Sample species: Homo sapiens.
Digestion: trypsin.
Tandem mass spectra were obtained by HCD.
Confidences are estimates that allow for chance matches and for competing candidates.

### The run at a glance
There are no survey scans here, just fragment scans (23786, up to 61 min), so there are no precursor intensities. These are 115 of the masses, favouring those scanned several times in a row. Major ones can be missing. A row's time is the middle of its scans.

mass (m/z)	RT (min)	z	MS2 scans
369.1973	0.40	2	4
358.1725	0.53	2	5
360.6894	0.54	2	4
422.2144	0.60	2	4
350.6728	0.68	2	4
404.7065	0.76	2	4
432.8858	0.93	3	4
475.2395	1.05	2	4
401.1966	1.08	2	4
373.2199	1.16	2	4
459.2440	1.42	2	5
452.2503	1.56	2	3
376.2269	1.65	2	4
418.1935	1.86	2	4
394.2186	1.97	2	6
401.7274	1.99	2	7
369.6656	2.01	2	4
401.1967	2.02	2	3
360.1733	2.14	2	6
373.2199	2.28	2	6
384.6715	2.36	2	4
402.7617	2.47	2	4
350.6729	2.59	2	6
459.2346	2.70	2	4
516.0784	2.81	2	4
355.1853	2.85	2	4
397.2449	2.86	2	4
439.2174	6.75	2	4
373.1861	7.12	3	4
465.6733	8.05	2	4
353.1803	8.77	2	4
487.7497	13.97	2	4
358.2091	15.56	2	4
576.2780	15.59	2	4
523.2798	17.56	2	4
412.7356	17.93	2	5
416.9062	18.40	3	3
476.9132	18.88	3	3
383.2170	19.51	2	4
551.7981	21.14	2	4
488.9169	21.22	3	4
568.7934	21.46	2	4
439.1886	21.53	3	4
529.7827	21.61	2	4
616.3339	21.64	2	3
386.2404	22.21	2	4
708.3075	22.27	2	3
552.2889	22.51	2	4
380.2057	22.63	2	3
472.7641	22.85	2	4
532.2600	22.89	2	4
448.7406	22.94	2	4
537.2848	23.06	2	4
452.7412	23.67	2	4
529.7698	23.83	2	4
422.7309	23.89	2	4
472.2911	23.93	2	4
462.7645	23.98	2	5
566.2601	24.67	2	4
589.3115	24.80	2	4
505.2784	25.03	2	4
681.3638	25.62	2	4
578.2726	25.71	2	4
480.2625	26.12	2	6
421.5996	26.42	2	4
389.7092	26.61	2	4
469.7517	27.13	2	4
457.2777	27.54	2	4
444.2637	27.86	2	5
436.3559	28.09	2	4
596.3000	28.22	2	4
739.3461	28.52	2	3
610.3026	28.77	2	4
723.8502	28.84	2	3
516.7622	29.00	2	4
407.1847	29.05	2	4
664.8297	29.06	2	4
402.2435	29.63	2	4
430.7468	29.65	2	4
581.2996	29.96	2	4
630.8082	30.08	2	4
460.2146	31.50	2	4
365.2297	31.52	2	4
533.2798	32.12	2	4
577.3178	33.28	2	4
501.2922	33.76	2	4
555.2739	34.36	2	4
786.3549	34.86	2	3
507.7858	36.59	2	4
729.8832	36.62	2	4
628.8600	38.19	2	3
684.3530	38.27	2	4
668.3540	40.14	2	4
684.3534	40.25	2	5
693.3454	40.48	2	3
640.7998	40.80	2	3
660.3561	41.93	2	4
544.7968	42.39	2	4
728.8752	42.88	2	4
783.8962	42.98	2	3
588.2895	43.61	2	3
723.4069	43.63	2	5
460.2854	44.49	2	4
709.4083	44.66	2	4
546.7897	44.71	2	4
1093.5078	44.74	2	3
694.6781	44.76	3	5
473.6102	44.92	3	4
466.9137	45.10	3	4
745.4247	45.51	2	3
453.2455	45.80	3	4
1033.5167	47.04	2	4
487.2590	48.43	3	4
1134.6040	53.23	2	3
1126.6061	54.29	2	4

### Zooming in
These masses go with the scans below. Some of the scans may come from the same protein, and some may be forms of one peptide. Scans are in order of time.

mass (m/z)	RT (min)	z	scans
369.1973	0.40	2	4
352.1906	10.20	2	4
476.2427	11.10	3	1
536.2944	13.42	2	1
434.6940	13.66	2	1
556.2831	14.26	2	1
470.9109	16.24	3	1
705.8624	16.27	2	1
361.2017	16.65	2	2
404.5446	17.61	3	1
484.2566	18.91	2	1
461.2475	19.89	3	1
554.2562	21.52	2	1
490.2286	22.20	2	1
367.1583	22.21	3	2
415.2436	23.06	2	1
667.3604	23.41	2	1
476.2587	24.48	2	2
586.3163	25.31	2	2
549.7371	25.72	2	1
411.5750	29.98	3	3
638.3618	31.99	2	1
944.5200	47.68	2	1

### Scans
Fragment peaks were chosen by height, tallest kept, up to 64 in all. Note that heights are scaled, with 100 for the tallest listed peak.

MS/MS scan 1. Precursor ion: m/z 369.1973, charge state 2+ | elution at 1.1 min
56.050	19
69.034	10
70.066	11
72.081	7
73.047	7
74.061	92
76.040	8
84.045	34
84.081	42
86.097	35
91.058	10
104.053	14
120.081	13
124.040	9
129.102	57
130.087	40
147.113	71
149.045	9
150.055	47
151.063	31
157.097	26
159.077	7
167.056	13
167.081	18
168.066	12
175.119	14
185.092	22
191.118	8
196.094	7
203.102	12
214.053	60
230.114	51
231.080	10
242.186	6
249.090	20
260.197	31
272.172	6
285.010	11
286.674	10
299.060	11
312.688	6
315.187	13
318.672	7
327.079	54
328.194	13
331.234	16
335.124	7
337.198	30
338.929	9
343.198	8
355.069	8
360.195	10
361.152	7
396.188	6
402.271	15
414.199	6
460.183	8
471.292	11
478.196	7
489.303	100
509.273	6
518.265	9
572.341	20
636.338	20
Identified fragments: 74.061 [a_1], 84.081 [imm. K-NH3], 86.097 [imm. L/I], 104.053 [imm. M], 129.102 [y_1-H2O], 130.087 [y_1-NH3], 147.113 [y_1], 185.092 [b_2-CH4SO], 230.114 [int(SAA)], 231.080 [b_2-H2O], 242.186 [y_2-H2O], 249.090 [b_2], 260.197 [y_2], 286.674 [y_6-CH4SO++], 318.672 [y_6++], 331.234 [y_3], 337.198 [precursor-CH4SO++], 343.198 [int(SAAL)], 360.195 [precursor-H2O++], 402.271 [y_4], 414.199 [b_5-CH4SO], 460.183 [b_5-H2O], 471.292 [y_5-H2O], 478.196 [b_5], 489.303 [y_5], 572.341 [y_6-CH4SO], 636.338 [y_6]
Peptide candidates:
1) TM(ox)SAALK - firm

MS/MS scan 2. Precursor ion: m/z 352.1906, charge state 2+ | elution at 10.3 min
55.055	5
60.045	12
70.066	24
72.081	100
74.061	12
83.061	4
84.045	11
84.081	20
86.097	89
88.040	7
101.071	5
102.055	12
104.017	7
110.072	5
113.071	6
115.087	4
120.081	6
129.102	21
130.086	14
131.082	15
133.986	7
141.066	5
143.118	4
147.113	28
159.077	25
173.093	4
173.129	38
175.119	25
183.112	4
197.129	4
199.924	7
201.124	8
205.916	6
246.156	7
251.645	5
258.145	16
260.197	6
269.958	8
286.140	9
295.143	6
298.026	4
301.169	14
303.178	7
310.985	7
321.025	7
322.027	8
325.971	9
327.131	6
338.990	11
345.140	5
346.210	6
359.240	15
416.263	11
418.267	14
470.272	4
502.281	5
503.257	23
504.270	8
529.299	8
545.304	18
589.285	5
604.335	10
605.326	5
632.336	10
Identified fragments: 60.045 [imm. S], 84.045 [imm. E-H2O], 86.097 [imm. L/I], 102.055 [imm. E], 131.082 [a_2], 141.066 [b_2-H2O], 159.077 [b_2], 175.119 [y_1], 246.156 [y_2], 303.178 [y_3], 416.263 [y_4], 545.304 [y_5], 632.336 [y_6]
Peptide candidates:
1) ASELGAR - firm

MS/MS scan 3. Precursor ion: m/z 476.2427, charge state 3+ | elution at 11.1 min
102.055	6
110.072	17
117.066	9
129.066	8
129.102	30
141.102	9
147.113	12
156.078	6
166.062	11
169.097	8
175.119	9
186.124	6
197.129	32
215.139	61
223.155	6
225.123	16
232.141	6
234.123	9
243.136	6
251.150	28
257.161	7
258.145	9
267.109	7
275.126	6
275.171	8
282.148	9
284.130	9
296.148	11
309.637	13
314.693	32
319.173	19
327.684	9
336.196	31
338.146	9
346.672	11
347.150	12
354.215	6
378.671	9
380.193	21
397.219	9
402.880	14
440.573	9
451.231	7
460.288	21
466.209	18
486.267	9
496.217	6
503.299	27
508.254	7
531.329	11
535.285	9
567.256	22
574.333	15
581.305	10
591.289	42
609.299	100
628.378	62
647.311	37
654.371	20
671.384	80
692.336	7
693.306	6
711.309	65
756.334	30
Identified fragments: 102.055 [imm. E], 110.072 [imm. H], 129.066 [int(AG)], 129.102 [y_1-H2O], 141.102 [int(PA-CO)], 147.113 [y_1], 169.097 [int(PA)], 223.155 [a_2], 251.150 [b_2], 257.161 [y_2-H2O], 258.145 [y_2-NH3], 267.109 [int(HE)], 275.171 [y_2], 296.148 [b_6-H2O++], 327.684 [y_6-NH3++], 336.196 [y_6++], 338.146 [int(HEA)], 378.671 [b_7++], 380.193 [b_3], 397.219 [int(PAGK(carb))], 451.231 [b_4], 486.267 [y_4-NH3], 503.299 [y_4], 574.333 [y_5], 581.305 [a_6], 591.289 [b_6-H2O], 609.299 [b_6], 671.384 [y_6], 692.336 [b_7-CH4SO], 756.334 [b_7]
Peptide candidates:
1) IHEATGM(ox)PAGK(carb)QK - good

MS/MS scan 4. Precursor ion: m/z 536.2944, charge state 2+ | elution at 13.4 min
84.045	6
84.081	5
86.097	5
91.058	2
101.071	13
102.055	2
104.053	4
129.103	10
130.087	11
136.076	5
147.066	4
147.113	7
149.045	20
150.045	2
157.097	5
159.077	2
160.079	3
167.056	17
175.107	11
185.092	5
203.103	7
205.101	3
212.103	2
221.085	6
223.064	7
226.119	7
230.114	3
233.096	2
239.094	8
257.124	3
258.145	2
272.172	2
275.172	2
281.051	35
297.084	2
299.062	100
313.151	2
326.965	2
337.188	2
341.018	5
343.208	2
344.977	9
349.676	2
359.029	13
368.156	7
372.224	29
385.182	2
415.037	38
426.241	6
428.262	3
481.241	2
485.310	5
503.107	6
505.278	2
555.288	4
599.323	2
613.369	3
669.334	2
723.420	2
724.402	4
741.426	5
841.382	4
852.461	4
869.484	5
Identified fragments: 84.045 [imm. E-H2O], 84.081 [imm. K-NH3], 86.097 [imm. L/I], 101.071 [a_1], 102.055 [imm. E], 129.103 [y_1-H2O], 130.087 [y_1-NH3], 147.113 [y_1], 257.124 [b_2], 368.156 [b_3-NH3], 385.182 [b_3], 481.241 [b_4-NH3], 555.288 [b_5]
Peptide candidates:
1) QQQLGQELK - good

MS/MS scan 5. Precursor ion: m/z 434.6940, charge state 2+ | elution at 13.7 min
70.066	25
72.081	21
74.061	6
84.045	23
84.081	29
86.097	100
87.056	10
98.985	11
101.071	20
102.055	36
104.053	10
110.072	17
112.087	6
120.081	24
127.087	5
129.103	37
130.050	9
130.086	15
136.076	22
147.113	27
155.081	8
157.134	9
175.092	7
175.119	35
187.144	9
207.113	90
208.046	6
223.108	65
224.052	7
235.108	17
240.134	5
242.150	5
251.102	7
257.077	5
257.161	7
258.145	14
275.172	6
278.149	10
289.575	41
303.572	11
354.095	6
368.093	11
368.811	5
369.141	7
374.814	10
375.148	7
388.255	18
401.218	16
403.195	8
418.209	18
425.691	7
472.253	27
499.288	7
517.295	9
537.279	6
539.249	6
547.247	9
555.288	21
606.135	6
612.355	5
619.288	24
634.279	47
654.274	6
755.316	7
Identified fragments: 84.045 [imm. E-H2O], 102.055 [imm. E], 112.087 [imm. R-NH3], 120.081 [imm. F], 175.119 [y_1], 207.113 [a_2], 235.108 [b_2], 418.209 [y_4], 425.691 [precursor-H2O++], 547.247 [y_5], 634.279 [y_6]
Peptide candidates:
1) SFSEGGER - firm

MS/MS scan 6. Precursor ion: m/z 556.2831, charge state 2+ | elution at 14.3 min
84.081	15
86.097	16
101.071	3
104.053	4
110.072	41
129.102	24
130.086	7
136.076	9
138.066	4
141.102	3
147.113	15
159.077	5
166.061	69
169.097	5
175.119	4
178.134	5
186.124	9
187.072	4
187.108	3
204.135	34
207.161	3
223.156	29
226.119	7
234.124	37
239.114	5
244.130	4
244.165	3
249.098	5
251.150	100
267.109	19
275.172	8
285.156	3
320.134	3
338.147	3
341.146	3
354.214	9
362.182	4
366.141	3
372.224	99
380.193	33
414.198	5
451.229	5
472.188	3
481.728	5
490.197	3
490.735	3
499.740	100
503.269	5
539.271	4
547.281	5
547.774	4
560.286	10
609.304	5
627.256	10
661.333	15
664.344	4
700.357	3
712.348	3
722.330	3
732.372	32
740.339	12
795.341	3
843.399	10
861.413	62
Relative to scan 3, the neutral mass is about 315.15 Da lighter. Shared peaks include that scan's b_2, b_3, b_4, b_6 and y_1.
Identified fragments: 84.081 [imm. K-NH3], 86.097 [imm. L/I], 104.053 [imm. M], 110.072 [imm. H], 129.102 [y_1-H2O], 130.086 [y_1-NH3], 141.102 [int(PA-CO)], 147.113 [y_1], 159.077 [int(TG)], 169.097 [int(PA)], 186.124 [y_2-H2O], 187.108 [y_2-NH3], 204.135 [y_2], 223.156 [a_2], 226.119 [int(PAG)], 239.114 [int(HE-CO)], 249.098 [int(HE-H2O)], 251.150 [b_2], 267.109 [int(HE)], 275.172 [y_3], 320.134 [int(HEA-H2O)], 338.147 [int(HEA)], 354.214 [y_4-H2O], 362.182 [b_3-H2O], 372.224 [y_4], 380.193 [b_3], 451.229 [b_4], 490.735 [y_10-H2O++], 499.740 [y_10++], 503.269 [y_5], 547.281 [precursor-H2O++], 547.774 [precursor-NH3++], 560.286 [y_6], 609.304 [b_6], 661.333 [y_7], 712.348 [a_7], 722.330 [b_7-H2O], 732.372 [y_8], 740.339 [b_7], 843.399 [y_9-H2O], 861.413 [y_9]
Peptide candidates:
1) IHEATGMPAGK - firm

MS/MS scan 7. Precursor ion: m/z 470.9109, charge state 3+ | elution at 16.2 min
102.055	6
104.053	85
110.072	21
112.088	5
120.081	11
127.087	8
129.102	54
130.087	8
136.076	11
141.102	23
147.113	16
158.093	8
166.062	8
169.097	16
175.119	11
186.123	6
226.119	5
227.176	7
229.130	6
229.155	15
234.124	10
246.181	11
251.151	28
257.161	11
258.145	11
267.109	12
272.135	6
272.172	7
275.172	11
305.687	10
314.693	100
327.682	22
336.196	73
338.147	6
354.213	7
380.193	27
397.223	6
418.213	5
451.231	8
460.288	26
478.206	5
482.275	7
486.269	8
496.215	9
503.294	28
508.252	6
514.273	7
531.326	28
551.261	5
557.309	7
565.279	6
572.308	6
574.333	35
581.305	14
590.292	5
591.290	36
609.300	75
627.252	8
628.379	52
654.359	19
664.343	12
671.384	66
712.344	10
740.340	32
Compared with scan 3, this peptide measures about 16.00 Da lighter. The peaks in common include scan 3's b_4, b_6, y_1, y_2, y_4, y_5, y_6 and y_6++. Shifted by that mass: scan 3's b_7 to 740.340.
Identified fragments: 102.055 [imm. E], 104.053 [imm. M], 110.072 [imm. H], 129.102 [y_1-H2O], 130.087 [y_1-NH3], 141.102 [int(PA-CO)], 147.113 [y_1], 169.097 [int(PA)], 226.119 [b_4++], 229.130 [int(GK(carb))], 251.151 [b_2], 257.161 [y_2-H2O], 258.145 [y_2-NH3], 267.109 [int(HE)], 275.172 [y_2], 327.682 [y_6-NH3++], 336.196 [y_6++], 338.147 [int(HEA)], 380.193 [b_3], 397.223 [int(PAGK(carb))], 451.231 [b_4], 486.269 [y_4-NH3], 503.294 [y_4], 557.309 [y_5-NH3], 574.333 [y_5], 581.305 [a_6], 591.290 [b_6-H2O], 609.300 [b_6], 654.359 [y_6-NH3], 671.384 [y_6], 712.344 [a_7], 740.340 [b_7]
Peptide candidates:
1) IHEATGMPAGK(carb)QK - good

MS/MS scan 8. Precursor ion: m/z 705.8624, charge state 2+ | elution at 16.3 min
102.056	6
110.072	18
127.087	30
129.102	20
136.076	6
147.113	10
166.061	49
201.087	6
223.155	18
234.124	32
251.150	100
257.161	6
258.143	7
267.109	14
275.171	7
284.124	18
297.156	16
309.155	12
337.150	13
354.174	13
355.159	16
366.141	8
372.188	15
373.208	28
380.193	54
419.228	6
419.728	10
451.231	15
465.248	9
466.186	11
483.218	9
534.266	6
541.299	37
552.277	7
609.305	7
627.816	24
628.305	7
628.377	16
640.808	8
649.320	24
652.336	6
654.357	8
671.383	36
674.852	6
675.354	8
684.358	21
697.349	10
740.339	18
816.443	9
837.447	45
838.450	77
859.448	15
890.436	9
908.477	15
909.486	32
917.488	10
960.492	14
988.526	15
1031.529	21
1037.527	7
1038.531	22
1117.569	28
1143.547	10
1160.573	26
Same neutral mass as scan 7, at another charge and at about the same time. Shared peaks include that scan's b_2, b_3, b_4, b_6, b_7, y_1, y_2 and y_6.
Identified fragments: 102.056 [imm. E], 110.072 [imm. H], 129.102 [y_1-H2O], 147.113 [y_1], 223.155 [a_2], 251.150 [b_2], 257.161 [y_2-H2O], 258.143 [y_2-NH3], 275.171 [y_2], 380.193 [b_3], 451.231 [b_4], 534.266 [b_5-H2O], 552.277 [b_5], 609.305 [b_6], 640.808 [y_12-NH3++], 649.320 [y_12++], 654.357 [y_6-NH3], 671.383 [y_6], 697.349 [precursor-NH3++], 740.339 [b_7], 859.448 [y_8], 960.492 [y_9], 1031.529 [y_10], 1143.547 [y_11-NH3], 1160.573 [y_11]
Peptide candidates:
1) IHEATGMPAGK(carb)QK - good

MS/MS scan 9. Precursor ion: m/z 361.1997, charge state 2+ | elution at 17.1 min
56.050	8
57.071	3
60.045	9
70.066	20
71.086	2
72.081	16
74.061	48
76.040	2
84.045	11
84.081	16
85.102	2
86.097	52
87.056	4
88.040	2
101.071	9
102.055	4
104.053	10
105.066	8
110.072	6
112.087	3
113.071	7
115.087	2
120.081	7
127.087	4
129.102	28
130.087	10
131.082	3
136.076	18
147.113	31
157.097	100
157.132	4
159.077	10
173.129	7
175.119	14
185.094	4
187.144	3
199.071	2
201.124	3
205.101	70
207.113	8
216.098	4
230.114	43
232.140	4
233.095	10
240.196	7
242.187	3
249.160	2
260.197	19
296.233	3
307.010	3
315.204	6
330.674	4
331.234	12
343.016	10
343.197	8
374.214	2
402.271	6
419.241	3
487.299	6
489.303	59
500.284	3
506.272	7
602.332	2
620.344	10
Compared with scan 1, this peptide measures about 16.00 Da lighter. Shared peaks include that scan's y_1, y_2, y_3, y_4 and y_5. Shifted by that mass: that scan's b_2 to 233.095, y_6 to 620.344.
Identified fragments: 60.045 [imm. S], 74.061 [a_1], 84.081 [imm. K-NH3], 86.097 [imm. L/I], 104.053 [imm. M], 129.102 [y_1-H2O], 130.087 [y_1-NH3], 131.082 [int(SA-CO)], 147.113 [y_1], 159.077 [int(SA)], 205.101 [a_2], 230.114 [int(SAA)], 233.095 [b_2], 242.187 [y_2-H2O], 260.197 [y_2], 331.234 [y_3], 343.197 [int(SAAL)], 402.271 [y_4], 489.303 [y_5], 602.332 [y_6-H2O], 620.344 [y_6]
Peptide candidates:
1) TMSAALK - firm

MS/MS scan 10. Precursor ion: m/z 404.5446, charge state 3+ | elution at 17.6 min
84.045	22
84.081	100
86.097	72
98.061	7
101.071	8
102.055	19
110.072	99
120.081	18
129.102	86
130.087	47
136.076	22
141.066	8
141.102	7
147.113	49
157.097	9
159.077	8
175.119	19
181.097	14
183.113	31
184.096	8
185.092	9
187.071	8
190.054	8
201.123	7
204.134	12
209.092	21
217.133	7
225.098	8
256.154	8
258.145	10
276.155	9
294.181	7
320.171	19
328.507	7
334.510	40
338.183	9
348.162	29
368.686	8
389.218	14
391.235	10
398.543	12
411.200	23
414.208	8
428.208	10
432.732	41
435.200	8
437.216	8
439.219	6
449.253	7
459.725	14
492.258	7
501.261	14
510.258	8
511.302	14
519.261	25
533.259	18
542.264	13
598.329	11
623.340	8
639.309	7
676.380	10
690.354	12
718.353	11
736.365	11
Identified fragments: 84.045 [a_1], 84.081 [imm. K-NH3], 101.071 [imm. Q], 102.055 [imm. E], 110.072 [imm. H], 120.081 [imm. F], 129.102 [y_1-H2O], 130.087 [y_1-NH3], 147.113 [y_1], 183.113 [a_2], 225.098 [int(HS)], 294.181 [y_2], 320.171 [a_3], 334.510 [y_8+++], 348.162 [b_3], 389.218 [y_6++], 391.235 [y_3], 398.543 [precursor-H2O+++], 411.200 [b_7++], 432.732 [y_7++], 435.200 [b_4], 459.725 [b_8++], 492.258 [y_8-H2O++], 501.261 [y_8++], 533.259 [b_9++], 676.380 [y_5]
Peptide candidates:
1) (pyro)-QVHSTERPFK - firm

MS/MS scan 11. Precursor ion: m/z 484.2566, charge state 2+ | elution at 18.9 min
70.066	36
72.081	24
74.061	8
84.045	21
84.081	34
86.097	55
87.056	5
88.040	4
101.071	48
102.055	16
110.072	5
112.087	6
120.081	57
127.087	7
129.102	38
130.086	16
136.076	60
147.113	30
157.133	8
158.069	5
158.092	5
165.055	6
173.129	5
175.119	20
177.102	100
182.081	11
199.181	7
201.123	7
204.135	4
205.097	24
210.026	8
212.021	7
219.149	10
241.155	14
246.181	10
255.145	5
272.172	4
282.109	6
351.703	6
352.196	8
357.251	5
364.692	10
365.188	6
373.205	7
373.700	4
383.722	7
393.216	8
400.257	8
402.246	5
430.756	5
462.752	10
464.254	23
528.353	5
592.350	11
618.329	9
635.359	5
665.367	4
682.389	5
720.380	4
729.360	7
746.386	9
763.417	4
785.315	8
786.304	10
Identified fragments: 72.081 [imm. V], 84.045 [imm. Q-NH3], 84.081 [imm. K-NH3], 101.071 [imm. Q], 120.081 [imm. F], 129.102 [y_1-H2O], 130.086 [y_1-NH3], 147.113 [y_1], 177.102 [a_2], 205.097 [b_2], 246.181 [y_2], 373.700 [y_6-NH3++], 393.216 [y_3], 400.257 [y_4-CH4SO], 464.254 [y_4], 618.329 [y_5-NH3], 635.359 [y_5], 746.386 [y_6-NH3], 763.417 [y_6]
Peptide candidates:
1) GFQK(carb)AM(ox)VK - good

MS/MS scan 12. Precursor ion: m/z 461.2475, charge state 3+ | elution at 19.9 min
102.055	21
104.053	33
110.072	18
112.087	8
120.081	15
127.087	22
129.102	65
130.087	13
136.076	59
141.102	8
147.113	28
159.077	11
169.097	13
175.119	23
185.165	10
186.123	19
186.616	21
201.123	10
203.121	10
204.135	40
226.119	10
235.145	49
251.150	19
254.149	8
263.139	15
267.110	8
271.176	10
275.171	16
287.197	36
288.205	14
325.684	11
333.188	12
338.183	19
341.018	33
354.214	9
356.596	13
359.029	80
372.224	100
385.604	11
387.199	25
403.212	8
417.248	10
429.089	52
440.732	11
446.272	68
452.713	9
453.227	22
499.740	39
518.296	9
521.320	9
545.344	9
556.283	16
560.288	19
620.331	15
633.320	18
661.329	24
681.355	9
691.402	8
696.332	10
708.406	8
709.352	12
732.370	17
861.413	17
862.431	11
Identified fragments: 102.055 [imm. E], 104.053 [imm. M], 110.072 [imm. H], 127.087 [b_2-H2O++], 129.102 [y_1-H2O], 130.087 [y_1-NH3], 147.113 [y_1], 186.123 [y_2-H2O], 186.616 [y_4++], 204.135 [y_2], 226.119 [int(PAG)], 254.149 [b_2-NH3], 271.176 [b_2], 275.171 [y_3], 325.684 [b_5++], 354.214 [y_4-H2O], 372.224 [y_4], 403.212 [b_7-NH3++], 499.740 [y_10++], 521.320 [b_4], 556.283 [y_11++], 560.288 [y_6], 620.331 [y_12++], 661.329 [y_7], 732.370 [y_8], 861.413 [y_9]
Peptide candidates:
1) (carb)-VKIHEATGMPAGK - tentative
2) VK(carb)IHEATGMPAGK - speculative

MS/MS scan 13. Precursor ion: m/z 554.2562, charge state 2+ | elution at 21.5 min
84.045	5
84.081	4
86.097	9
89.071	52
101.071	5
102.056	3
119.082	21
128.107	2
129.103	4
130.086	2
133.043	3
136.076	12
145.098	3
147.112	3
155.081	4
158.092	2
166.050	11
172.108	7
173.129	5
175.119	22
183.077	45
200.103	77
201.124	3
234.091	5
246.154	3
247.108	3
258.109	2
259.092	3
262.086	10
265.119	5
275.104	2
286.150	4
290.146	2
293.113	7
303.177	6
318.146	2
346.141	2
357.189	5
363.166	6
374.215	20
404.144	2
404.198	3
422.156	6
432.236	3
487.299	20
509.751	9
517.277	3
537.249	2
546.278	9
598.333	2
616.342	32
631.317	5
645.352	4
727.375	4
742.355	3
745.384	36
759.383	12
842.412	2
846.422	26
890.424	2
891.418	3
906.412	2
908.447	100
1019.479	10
Identified fragments: 133.043 [imm. C(cam)], 158.092 [y_1-NH3], 175.119 [y_1], 234.091 [a_2], 246.154 [y_2], 262.086 [b_2], 432.236 [y_3], 546.278 [y_4], 645.352 [y_5], 759.383 [y_6], 846.422 [y_7]
Peptide candidates:
1) TC(cam)SNVNWAR - good
Another precursor seems to contribute: AQYEEIAQR, 2+, precursor 554.28. Ions: 200.103 [b_2], 303.177 [y_2], 363.166 [b_3], 374.215 [y_3], 487.299 [y_4], 616.342 [y_5], 745.384 [y_6], 908.447 [y_7]

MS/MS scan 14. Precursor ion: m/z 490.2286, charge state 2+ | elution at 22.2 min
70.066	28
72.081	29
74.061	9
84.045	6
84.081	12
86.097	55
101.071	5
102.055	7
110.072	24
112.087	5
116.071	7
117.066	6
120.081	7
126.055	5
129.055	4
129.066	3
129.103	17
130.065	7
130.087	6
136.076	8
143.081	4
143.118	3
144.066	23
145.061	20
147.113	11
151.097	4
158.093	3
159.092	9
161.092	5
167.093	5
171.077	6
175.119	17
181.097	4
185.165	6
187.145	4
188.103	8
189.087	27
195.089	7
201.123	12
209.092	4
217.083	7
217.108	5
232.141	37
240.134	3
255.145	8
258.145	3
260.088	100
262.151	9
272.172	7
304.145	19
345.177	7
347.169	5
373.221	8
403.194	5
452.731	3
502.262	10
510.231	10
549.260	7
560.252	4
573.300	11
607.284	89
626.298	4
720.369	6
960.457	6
Identified fragments: 70.066 [imm. P], 86.097 [imm. L/I], 112.087 [imm. R-NH3], 117.066 [a_2], 136.076 [imm. Y], 145.061 [b_2], 158.093 [y_1-NH3], 175.119 [y_1], 232.141 [y_2], 260.088 [b_3], 304.145 [y_5++], 347.169 [y_3], 510.231 [y_4], 607.284 [y_5], 720.369 [y_6]
Peptide candidates:
1) SGDLPYDGR - firm
Another precursor seems to contribute: DTPGHGSGWAETPR, 3+, precursor 489.89. Ions: 217.083 [b_2], 272.172 [y_2], 373.221 [y_3], 502.262 [y_4], 573.300 [y_5], 960.457 [y_9]

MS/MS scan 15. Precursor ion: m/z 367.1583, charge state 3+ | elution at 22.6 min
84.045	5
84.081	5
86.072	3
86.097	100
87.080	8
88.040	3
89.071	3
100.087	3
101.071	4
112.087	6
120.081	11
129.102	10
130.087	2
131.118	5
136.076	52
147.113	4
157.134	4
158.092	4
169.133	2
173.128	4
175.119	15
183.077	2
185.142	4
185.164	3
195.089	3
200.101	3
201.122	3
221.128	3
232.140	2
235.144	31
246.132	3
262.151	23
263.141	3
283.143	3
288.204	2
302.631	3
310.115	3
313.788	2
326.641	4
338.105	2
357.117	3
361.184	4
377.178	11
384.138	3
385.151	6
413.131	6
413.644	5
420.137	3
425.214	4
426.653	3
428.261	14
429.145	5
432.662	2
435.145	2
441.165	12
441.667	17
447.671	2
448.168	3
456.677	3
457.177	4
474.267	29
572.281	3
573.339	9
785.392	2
Identified fragments: none made
Peptide candidates: unassigned

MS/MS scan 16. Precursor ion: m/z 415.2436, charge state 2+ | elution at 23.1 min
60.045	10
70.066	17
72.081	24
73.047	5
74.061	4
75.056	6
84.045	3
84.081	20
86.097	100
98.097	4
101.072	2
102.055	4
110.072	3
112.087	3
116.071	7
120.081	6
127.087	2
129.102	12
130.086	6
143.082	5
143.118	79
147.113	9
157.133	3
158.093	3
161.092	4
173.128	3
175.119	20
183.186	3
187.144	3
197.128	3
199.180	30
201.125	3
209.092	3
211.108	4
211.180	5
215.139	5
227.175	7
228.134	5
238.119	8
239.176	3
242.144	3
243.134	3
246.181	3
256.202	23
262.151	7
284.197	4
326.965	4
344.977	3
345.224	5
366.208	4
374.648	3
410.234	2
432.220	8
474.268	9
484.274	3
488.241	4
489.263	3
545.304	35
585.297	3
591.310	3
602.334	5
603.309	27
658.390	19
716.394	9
Identified fragments: 72.081 [imm. V], 84.045 [imm. E-H2O], 86.097 [imm. L/I], 102.055 [imm. E], 112.087 [imm. R-NH3], 158.093 [y_1-NH3], 175.119 [y_1], 199.180 [a_2], 227.175 [b_2], 345.224 [y_3], 474.268 [y_4], 585.297 [y_5-H2O], 603.309 [y_5], 716.394 [y_6]
Peptide candidates:
1) LLEEAVR - fair

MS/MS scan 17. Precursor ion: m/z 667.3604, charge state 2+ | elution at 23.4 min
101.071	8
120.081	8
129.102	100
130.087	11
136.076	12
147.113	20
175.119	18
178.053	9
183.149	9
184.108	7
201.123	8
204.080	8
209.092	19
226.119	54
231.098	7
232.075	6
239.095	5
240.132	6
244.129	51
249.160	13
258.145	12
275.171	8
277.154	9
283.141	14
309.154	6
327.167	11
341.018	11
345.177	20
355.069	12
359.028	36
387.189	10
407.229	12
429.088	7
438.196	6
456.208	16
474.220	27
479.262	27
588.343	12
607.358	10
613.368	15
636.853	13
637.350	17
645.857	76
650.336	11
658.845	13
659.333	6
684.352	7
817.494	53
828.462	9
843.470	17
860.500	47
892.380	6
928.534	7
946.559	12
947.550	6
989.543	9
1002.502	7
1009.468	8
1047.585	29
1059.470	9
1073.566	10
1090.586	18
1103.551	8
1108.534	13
Identified fragments: 101.071 [imm. Q], 120.081 [imm. F], 129.102 [y_1-H2O], 130.087 [y_1-NH3], 147.113 [y_1], 226.119 [b_2-H2O], 244.129 [b_2], 258.145 [y_2-NH3], 275.171 [y_2], 327.167 [b_3-H2O], 345.177 [b_3], 456.208 [b_4-H2O], 474.220 [b_4], 479.262 [y_4], 658.845 [precursor-NH3++], 684.352 [b_6], 843.470 [y_7-NH3], 860.500 [y_7], 989.543 [y_8], 1073.566 [y_9-NH3], 1090.586 [y_9]
Peptide candidates:
1) DKTEPIK(carb)GFQK - good

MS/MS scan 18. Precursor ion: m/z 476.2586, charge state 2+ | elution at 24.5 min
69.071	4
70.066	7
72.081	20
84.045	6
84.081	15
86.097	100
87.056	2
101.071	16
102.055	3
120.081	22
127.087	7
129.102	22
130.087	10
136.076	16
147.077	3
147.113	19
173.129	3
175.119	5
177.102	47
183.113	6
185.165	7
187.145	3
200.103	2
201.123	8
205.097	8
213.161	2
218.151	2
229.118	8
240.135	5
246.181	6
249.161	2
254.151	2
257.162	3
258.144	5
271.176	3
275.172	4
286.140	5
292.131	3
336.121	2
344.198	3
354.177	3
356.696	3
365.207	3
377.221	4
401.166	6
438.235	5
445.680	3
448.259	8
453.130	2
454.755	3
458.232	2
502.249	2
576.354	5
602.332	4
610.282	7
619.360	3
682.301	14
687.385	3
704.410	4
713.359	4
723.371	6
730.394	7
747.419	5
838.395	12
Relative to scan 11, the neutral mass is about 16.00 Da lighter. Shared peaks include scan 11's b_2, y_1 and y_2. Shifted by that mass: scan 11's y_3 to 377.221, y_4 to 448.259, y_5 to 619.360, y_6 to 747.419.
Identified fragments: 72.081 [imm. V], 84.045 [imm. Q-NH3], 84.081 [imm. K-NH3], 101.071 [imm. Q], 120.081 [imm. F], 129.102 [y_1-H2O], 130.087 [y_1-NH3], 147.113 [y_1], 177.102 [a_2], 205.097 [b_2], 246.181 [y_2], 377.221 [y_3], 448.259 [y_4], 602.332 [y_5-NH3], 619.360 [y_5], 730.394 [y_6-NH3], 747.419 [y_6]
Peptide candidates:
1) GFQK(carb)AMVK - good

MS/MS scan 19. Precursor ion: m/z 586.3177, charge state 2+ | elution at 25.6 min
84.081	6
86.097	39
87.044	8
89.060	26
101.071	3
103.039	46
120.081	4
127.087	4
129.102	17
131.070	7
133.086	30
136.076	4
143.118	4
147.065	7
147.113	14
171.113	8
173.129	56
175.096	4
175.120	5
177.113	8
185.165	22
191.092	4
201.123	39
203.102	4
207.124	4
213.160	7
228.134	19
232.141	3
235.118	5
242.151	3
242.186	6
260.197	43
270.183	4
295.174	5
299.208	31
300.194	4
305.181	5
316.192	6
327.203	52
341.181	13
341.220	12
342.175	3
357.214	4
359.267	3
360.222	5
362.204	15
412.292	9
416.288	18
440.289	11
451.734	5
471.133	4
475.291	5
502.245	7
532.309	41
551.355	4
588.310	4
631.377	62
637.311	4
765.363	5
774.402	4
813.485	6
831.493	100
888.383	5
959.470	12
Identified fragments: none made
Peptide candidates: unassigned

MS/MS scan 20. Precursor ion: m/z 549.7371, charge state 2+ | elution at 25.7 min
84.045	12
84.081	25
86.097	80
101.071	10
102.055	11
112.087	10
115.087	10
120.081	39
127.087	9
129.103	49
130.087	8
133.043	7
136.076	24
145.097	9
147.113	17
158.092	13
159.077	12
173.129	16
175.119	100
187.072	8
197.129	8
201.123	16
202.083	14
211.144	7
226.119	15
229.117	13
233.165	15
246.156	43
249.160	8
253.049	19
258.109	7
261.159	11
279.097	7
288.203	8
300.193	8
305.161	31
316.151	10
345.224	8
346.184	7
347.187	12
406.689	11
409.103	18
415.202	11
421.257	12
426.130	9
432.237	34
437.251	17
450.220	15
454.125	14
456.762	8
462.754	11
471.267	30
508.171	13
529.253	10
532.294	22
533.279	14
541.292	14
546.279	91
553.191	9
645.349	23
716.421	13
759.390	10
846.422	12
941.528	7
Against scan 13, this peptide measures about 9.04 Da lighter. The peaks in common include scan 13's y_1, y_2, y_3, y_4, y_5, y_6 and y_7. Shifted by that mass: that scan's b_2 to 253.049.
Identified fragments: 112.087 [imm. R-NH3], 158.092 [y_1-NH3], 175.119 [y_1], 246.156 [y_2], 253.049 [b_2], 426.130 [a_4], 432.237 [y_3], 454.125 [b_4], 529.253 [y_4-NH3], 546.279 [y_4], 553.191 [b_5], 645.349 [y_5], 759.390 [y_6], 846.422 [y_7]
Peptide candidates:
1) TC(triox)SNVNWAR - good

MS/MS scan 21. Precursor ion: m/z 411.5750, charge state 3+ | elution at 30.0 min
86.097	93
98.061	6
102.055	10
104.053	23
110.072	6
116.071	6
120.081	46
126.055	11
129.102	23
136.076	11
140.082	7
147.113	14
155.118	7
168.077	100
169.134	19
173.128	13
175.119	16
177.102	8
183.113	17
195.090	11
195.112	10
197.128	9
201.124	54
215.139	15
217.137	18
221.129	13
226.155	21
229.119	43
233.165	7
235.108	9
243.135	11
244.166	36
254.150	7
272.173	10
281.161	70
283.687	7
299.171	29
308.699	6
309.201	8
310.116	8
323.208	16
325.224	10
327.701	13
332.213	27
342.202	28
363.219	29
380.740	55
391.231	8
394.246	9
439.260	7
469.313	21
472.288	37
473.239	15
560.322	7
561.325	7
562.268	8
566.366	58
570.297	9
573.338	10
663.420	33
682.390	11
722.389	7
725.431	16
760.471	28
Identified fragments: 86.097 [imm. L/I], 102.055 [imm. E], 104.053 [imm. M], 129.102 [y_1-H2O], 147.113 [y_1], 195.112 [int(PP)], 201.124 [a_2], 215.139 [int(EI-CO)], 226.155 [y_2-H2O], 229.119 [b_2], 243.135 [int(EI)], 244.166 [y_2], 283.687 [y_5++], 323.208 [int(PPK)], 332.213 [y_6++], 342.202 [b_3], 380.740 [y_7++], 469.313 [y_4], 473.239 [b_4], 566.366 [y_5], 570.297 [b_5], 663.420 [y_6], 760.471 [y_7]
Peptide candidates:
1) VEIMPPPPKPK - firm

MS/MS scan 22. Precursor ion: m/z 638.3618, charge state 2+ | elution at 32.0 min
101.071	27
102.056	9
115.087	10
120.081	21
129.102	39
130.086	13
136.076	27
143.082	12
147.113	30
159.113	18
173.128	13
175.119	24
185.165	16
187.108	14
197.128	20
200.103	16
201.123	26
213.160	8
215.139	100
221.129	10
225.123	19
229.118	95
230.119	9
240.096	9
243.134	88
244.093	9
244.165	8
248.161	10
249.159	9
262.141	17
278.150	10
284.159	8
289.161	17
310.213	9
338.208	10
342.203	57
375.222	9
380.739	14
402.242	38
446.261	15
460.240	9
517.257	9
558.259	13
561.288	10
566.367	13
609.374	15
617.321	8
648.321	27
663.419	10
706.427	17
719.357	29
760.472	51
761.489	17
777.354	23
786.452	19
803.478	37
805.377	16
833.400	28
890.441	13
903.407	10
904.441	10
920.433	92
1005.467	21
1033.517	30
Against scan 21, this peptide measures about 43.01 Da heavier. Shared peaks include that scan's b_2, b_3, y_1 and y_2. Moved by the same mass, divided by the ion's charge: scan 21's y_5 to 609.374, y_6 to 706.427, y_7 to 803.478, y_7++ to 402.242.
Identified fragments: 102.056 [imm. E], 129.102 [y_1-H2O], 130.086 [y_1-NH3], 147.113 [y_1], 201.123 [a_2], 229.118 [b_2], 244.165 [y_2], 342.203 [b_3], 402.242 [y_7++], 609.374 [y_5], 706.427 [y_6], 786.452 [y_7-NH3], 803.478 [y_7]
Peptide candidates:
1) VEIMPPPPK(carb)PK - good

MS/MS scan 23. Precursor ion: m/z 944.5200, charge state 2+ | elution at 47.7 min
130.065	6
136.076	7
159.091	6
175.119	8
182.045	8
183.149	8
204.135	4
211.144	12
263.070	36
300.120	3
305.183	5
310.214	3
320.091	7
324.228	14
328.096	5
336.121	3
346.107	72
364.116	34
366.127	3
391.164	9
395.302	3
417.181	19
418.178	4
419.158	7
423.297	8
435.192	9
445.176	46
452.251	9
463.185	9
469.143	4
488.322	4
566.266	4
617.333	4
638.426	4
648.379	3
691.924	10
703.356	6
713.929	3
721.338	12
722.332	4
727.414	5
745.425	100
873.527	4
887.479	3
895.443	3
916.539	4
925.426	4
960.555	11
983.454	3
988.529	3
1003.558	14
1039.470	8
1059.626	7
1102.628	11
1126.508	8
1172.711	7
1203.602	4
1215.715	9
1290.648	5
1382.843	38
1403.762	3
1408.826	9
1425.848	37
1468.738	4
Identified fragments: 183.149 [int(PI-CO)], 204.135 [y_2], 211.144 [int(PI)], 263.070 [b_2], 300.120 [b_3-CH4SO], 305.183 [y_3], 310.214 [int(VPI)], 324.228 [int(PIL)], 336.121 [a_3], 346.107 [b_3-H2O], 364.116 [b_3], 423.297 [int(VPIL)], 435.192 [a_4], 445.176 [b_4-H2O], 452.251 [y_4], 463.185 [b_4], 648.379 [y_6], 727.414 [y_7-H2O], 745.425 [y_7], 1003.558 [y_9], 1102.628 [y_10], 1215.715 [y_11], 1408.826 [y_13-NH3], 1425.848 [y_13]
Peptide candidates:
1) DM(ox)TVPILVSK(carb)PPVFTGK - fair

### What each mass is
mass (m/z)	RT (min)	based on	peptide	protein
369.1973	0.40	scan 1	TM(ox)SAALK	DBT
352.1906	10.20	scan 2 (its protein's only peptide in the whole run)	ASELGAR	INO80 (rests on one peptide)
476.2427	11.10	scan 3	IHEATGM(ox)PAGK(carb)QK	SF3A1
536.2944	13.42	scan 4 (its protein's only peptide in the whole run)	QQQLGQELK	E2F2 (rests on one peptide)
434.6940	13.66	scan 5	SFSEGGER	ZFP36L1
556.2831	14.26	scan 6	IHEATGMPAGK	SF3A1
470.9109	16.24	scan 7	IHEATGMPAGK(carb)QK	SF3A1
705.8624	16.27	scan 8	IHEATGMPAGK(carb)QK	SF3A1
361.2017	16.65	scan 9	TMSAALK	DBT
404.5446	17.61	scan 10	(pyro)-QVHSTERPFK	MAZ
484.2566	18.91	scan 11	GFQK(carb)AM(ox)VK	DBT
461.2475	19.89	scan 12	(carb)-VKIHEATGMPAGK (site uncertain)	SF3A1
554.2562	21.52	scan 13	TC(cam)SNVNWAR	ZRANB2
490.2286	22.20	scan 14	SGDLPYDGR	LSR
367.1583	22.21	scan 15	no label	-
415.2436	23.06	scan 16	LLEEAVR (uncertain)	LSR (or a close relative), if the peptide is right
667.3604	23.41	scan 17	DKTEPIK(carb)GFQK	DBT
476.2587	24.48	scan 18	GFQK(carb)AMVK	DBT
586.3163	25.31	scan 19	no label	-
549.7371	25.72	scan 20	TC(triox)SNVNWAR	ZRANB2
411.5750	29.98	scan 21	VEIMPPPPKPK	DBT
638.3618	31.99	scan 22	VEIMPPPPK(carb)PK	DBT
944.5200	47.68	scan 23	DM(ox)TVPILVSK(carb)PPVFTGK (uncertain)	DBT, if the peptide is right

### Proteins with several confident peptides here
- Scans 1, 9, 11, 17, 18, 21 and 22: 4 peptides of Lipoamide acyltransferase component of branched-chain alpha-keto acid dehydrogenase complex, mitochondrial (DBT, P11182). These scans cover residues 223-233 and 251-272 of its 482 residues. Scan 23 may belong here too.
- Scans 3, 6, 7, 8 and 12: 3 peptides of Splicing factor 3A subunit 1 (SF3A1, Q15459). These scans cover residues 742-756 of its 793 residues.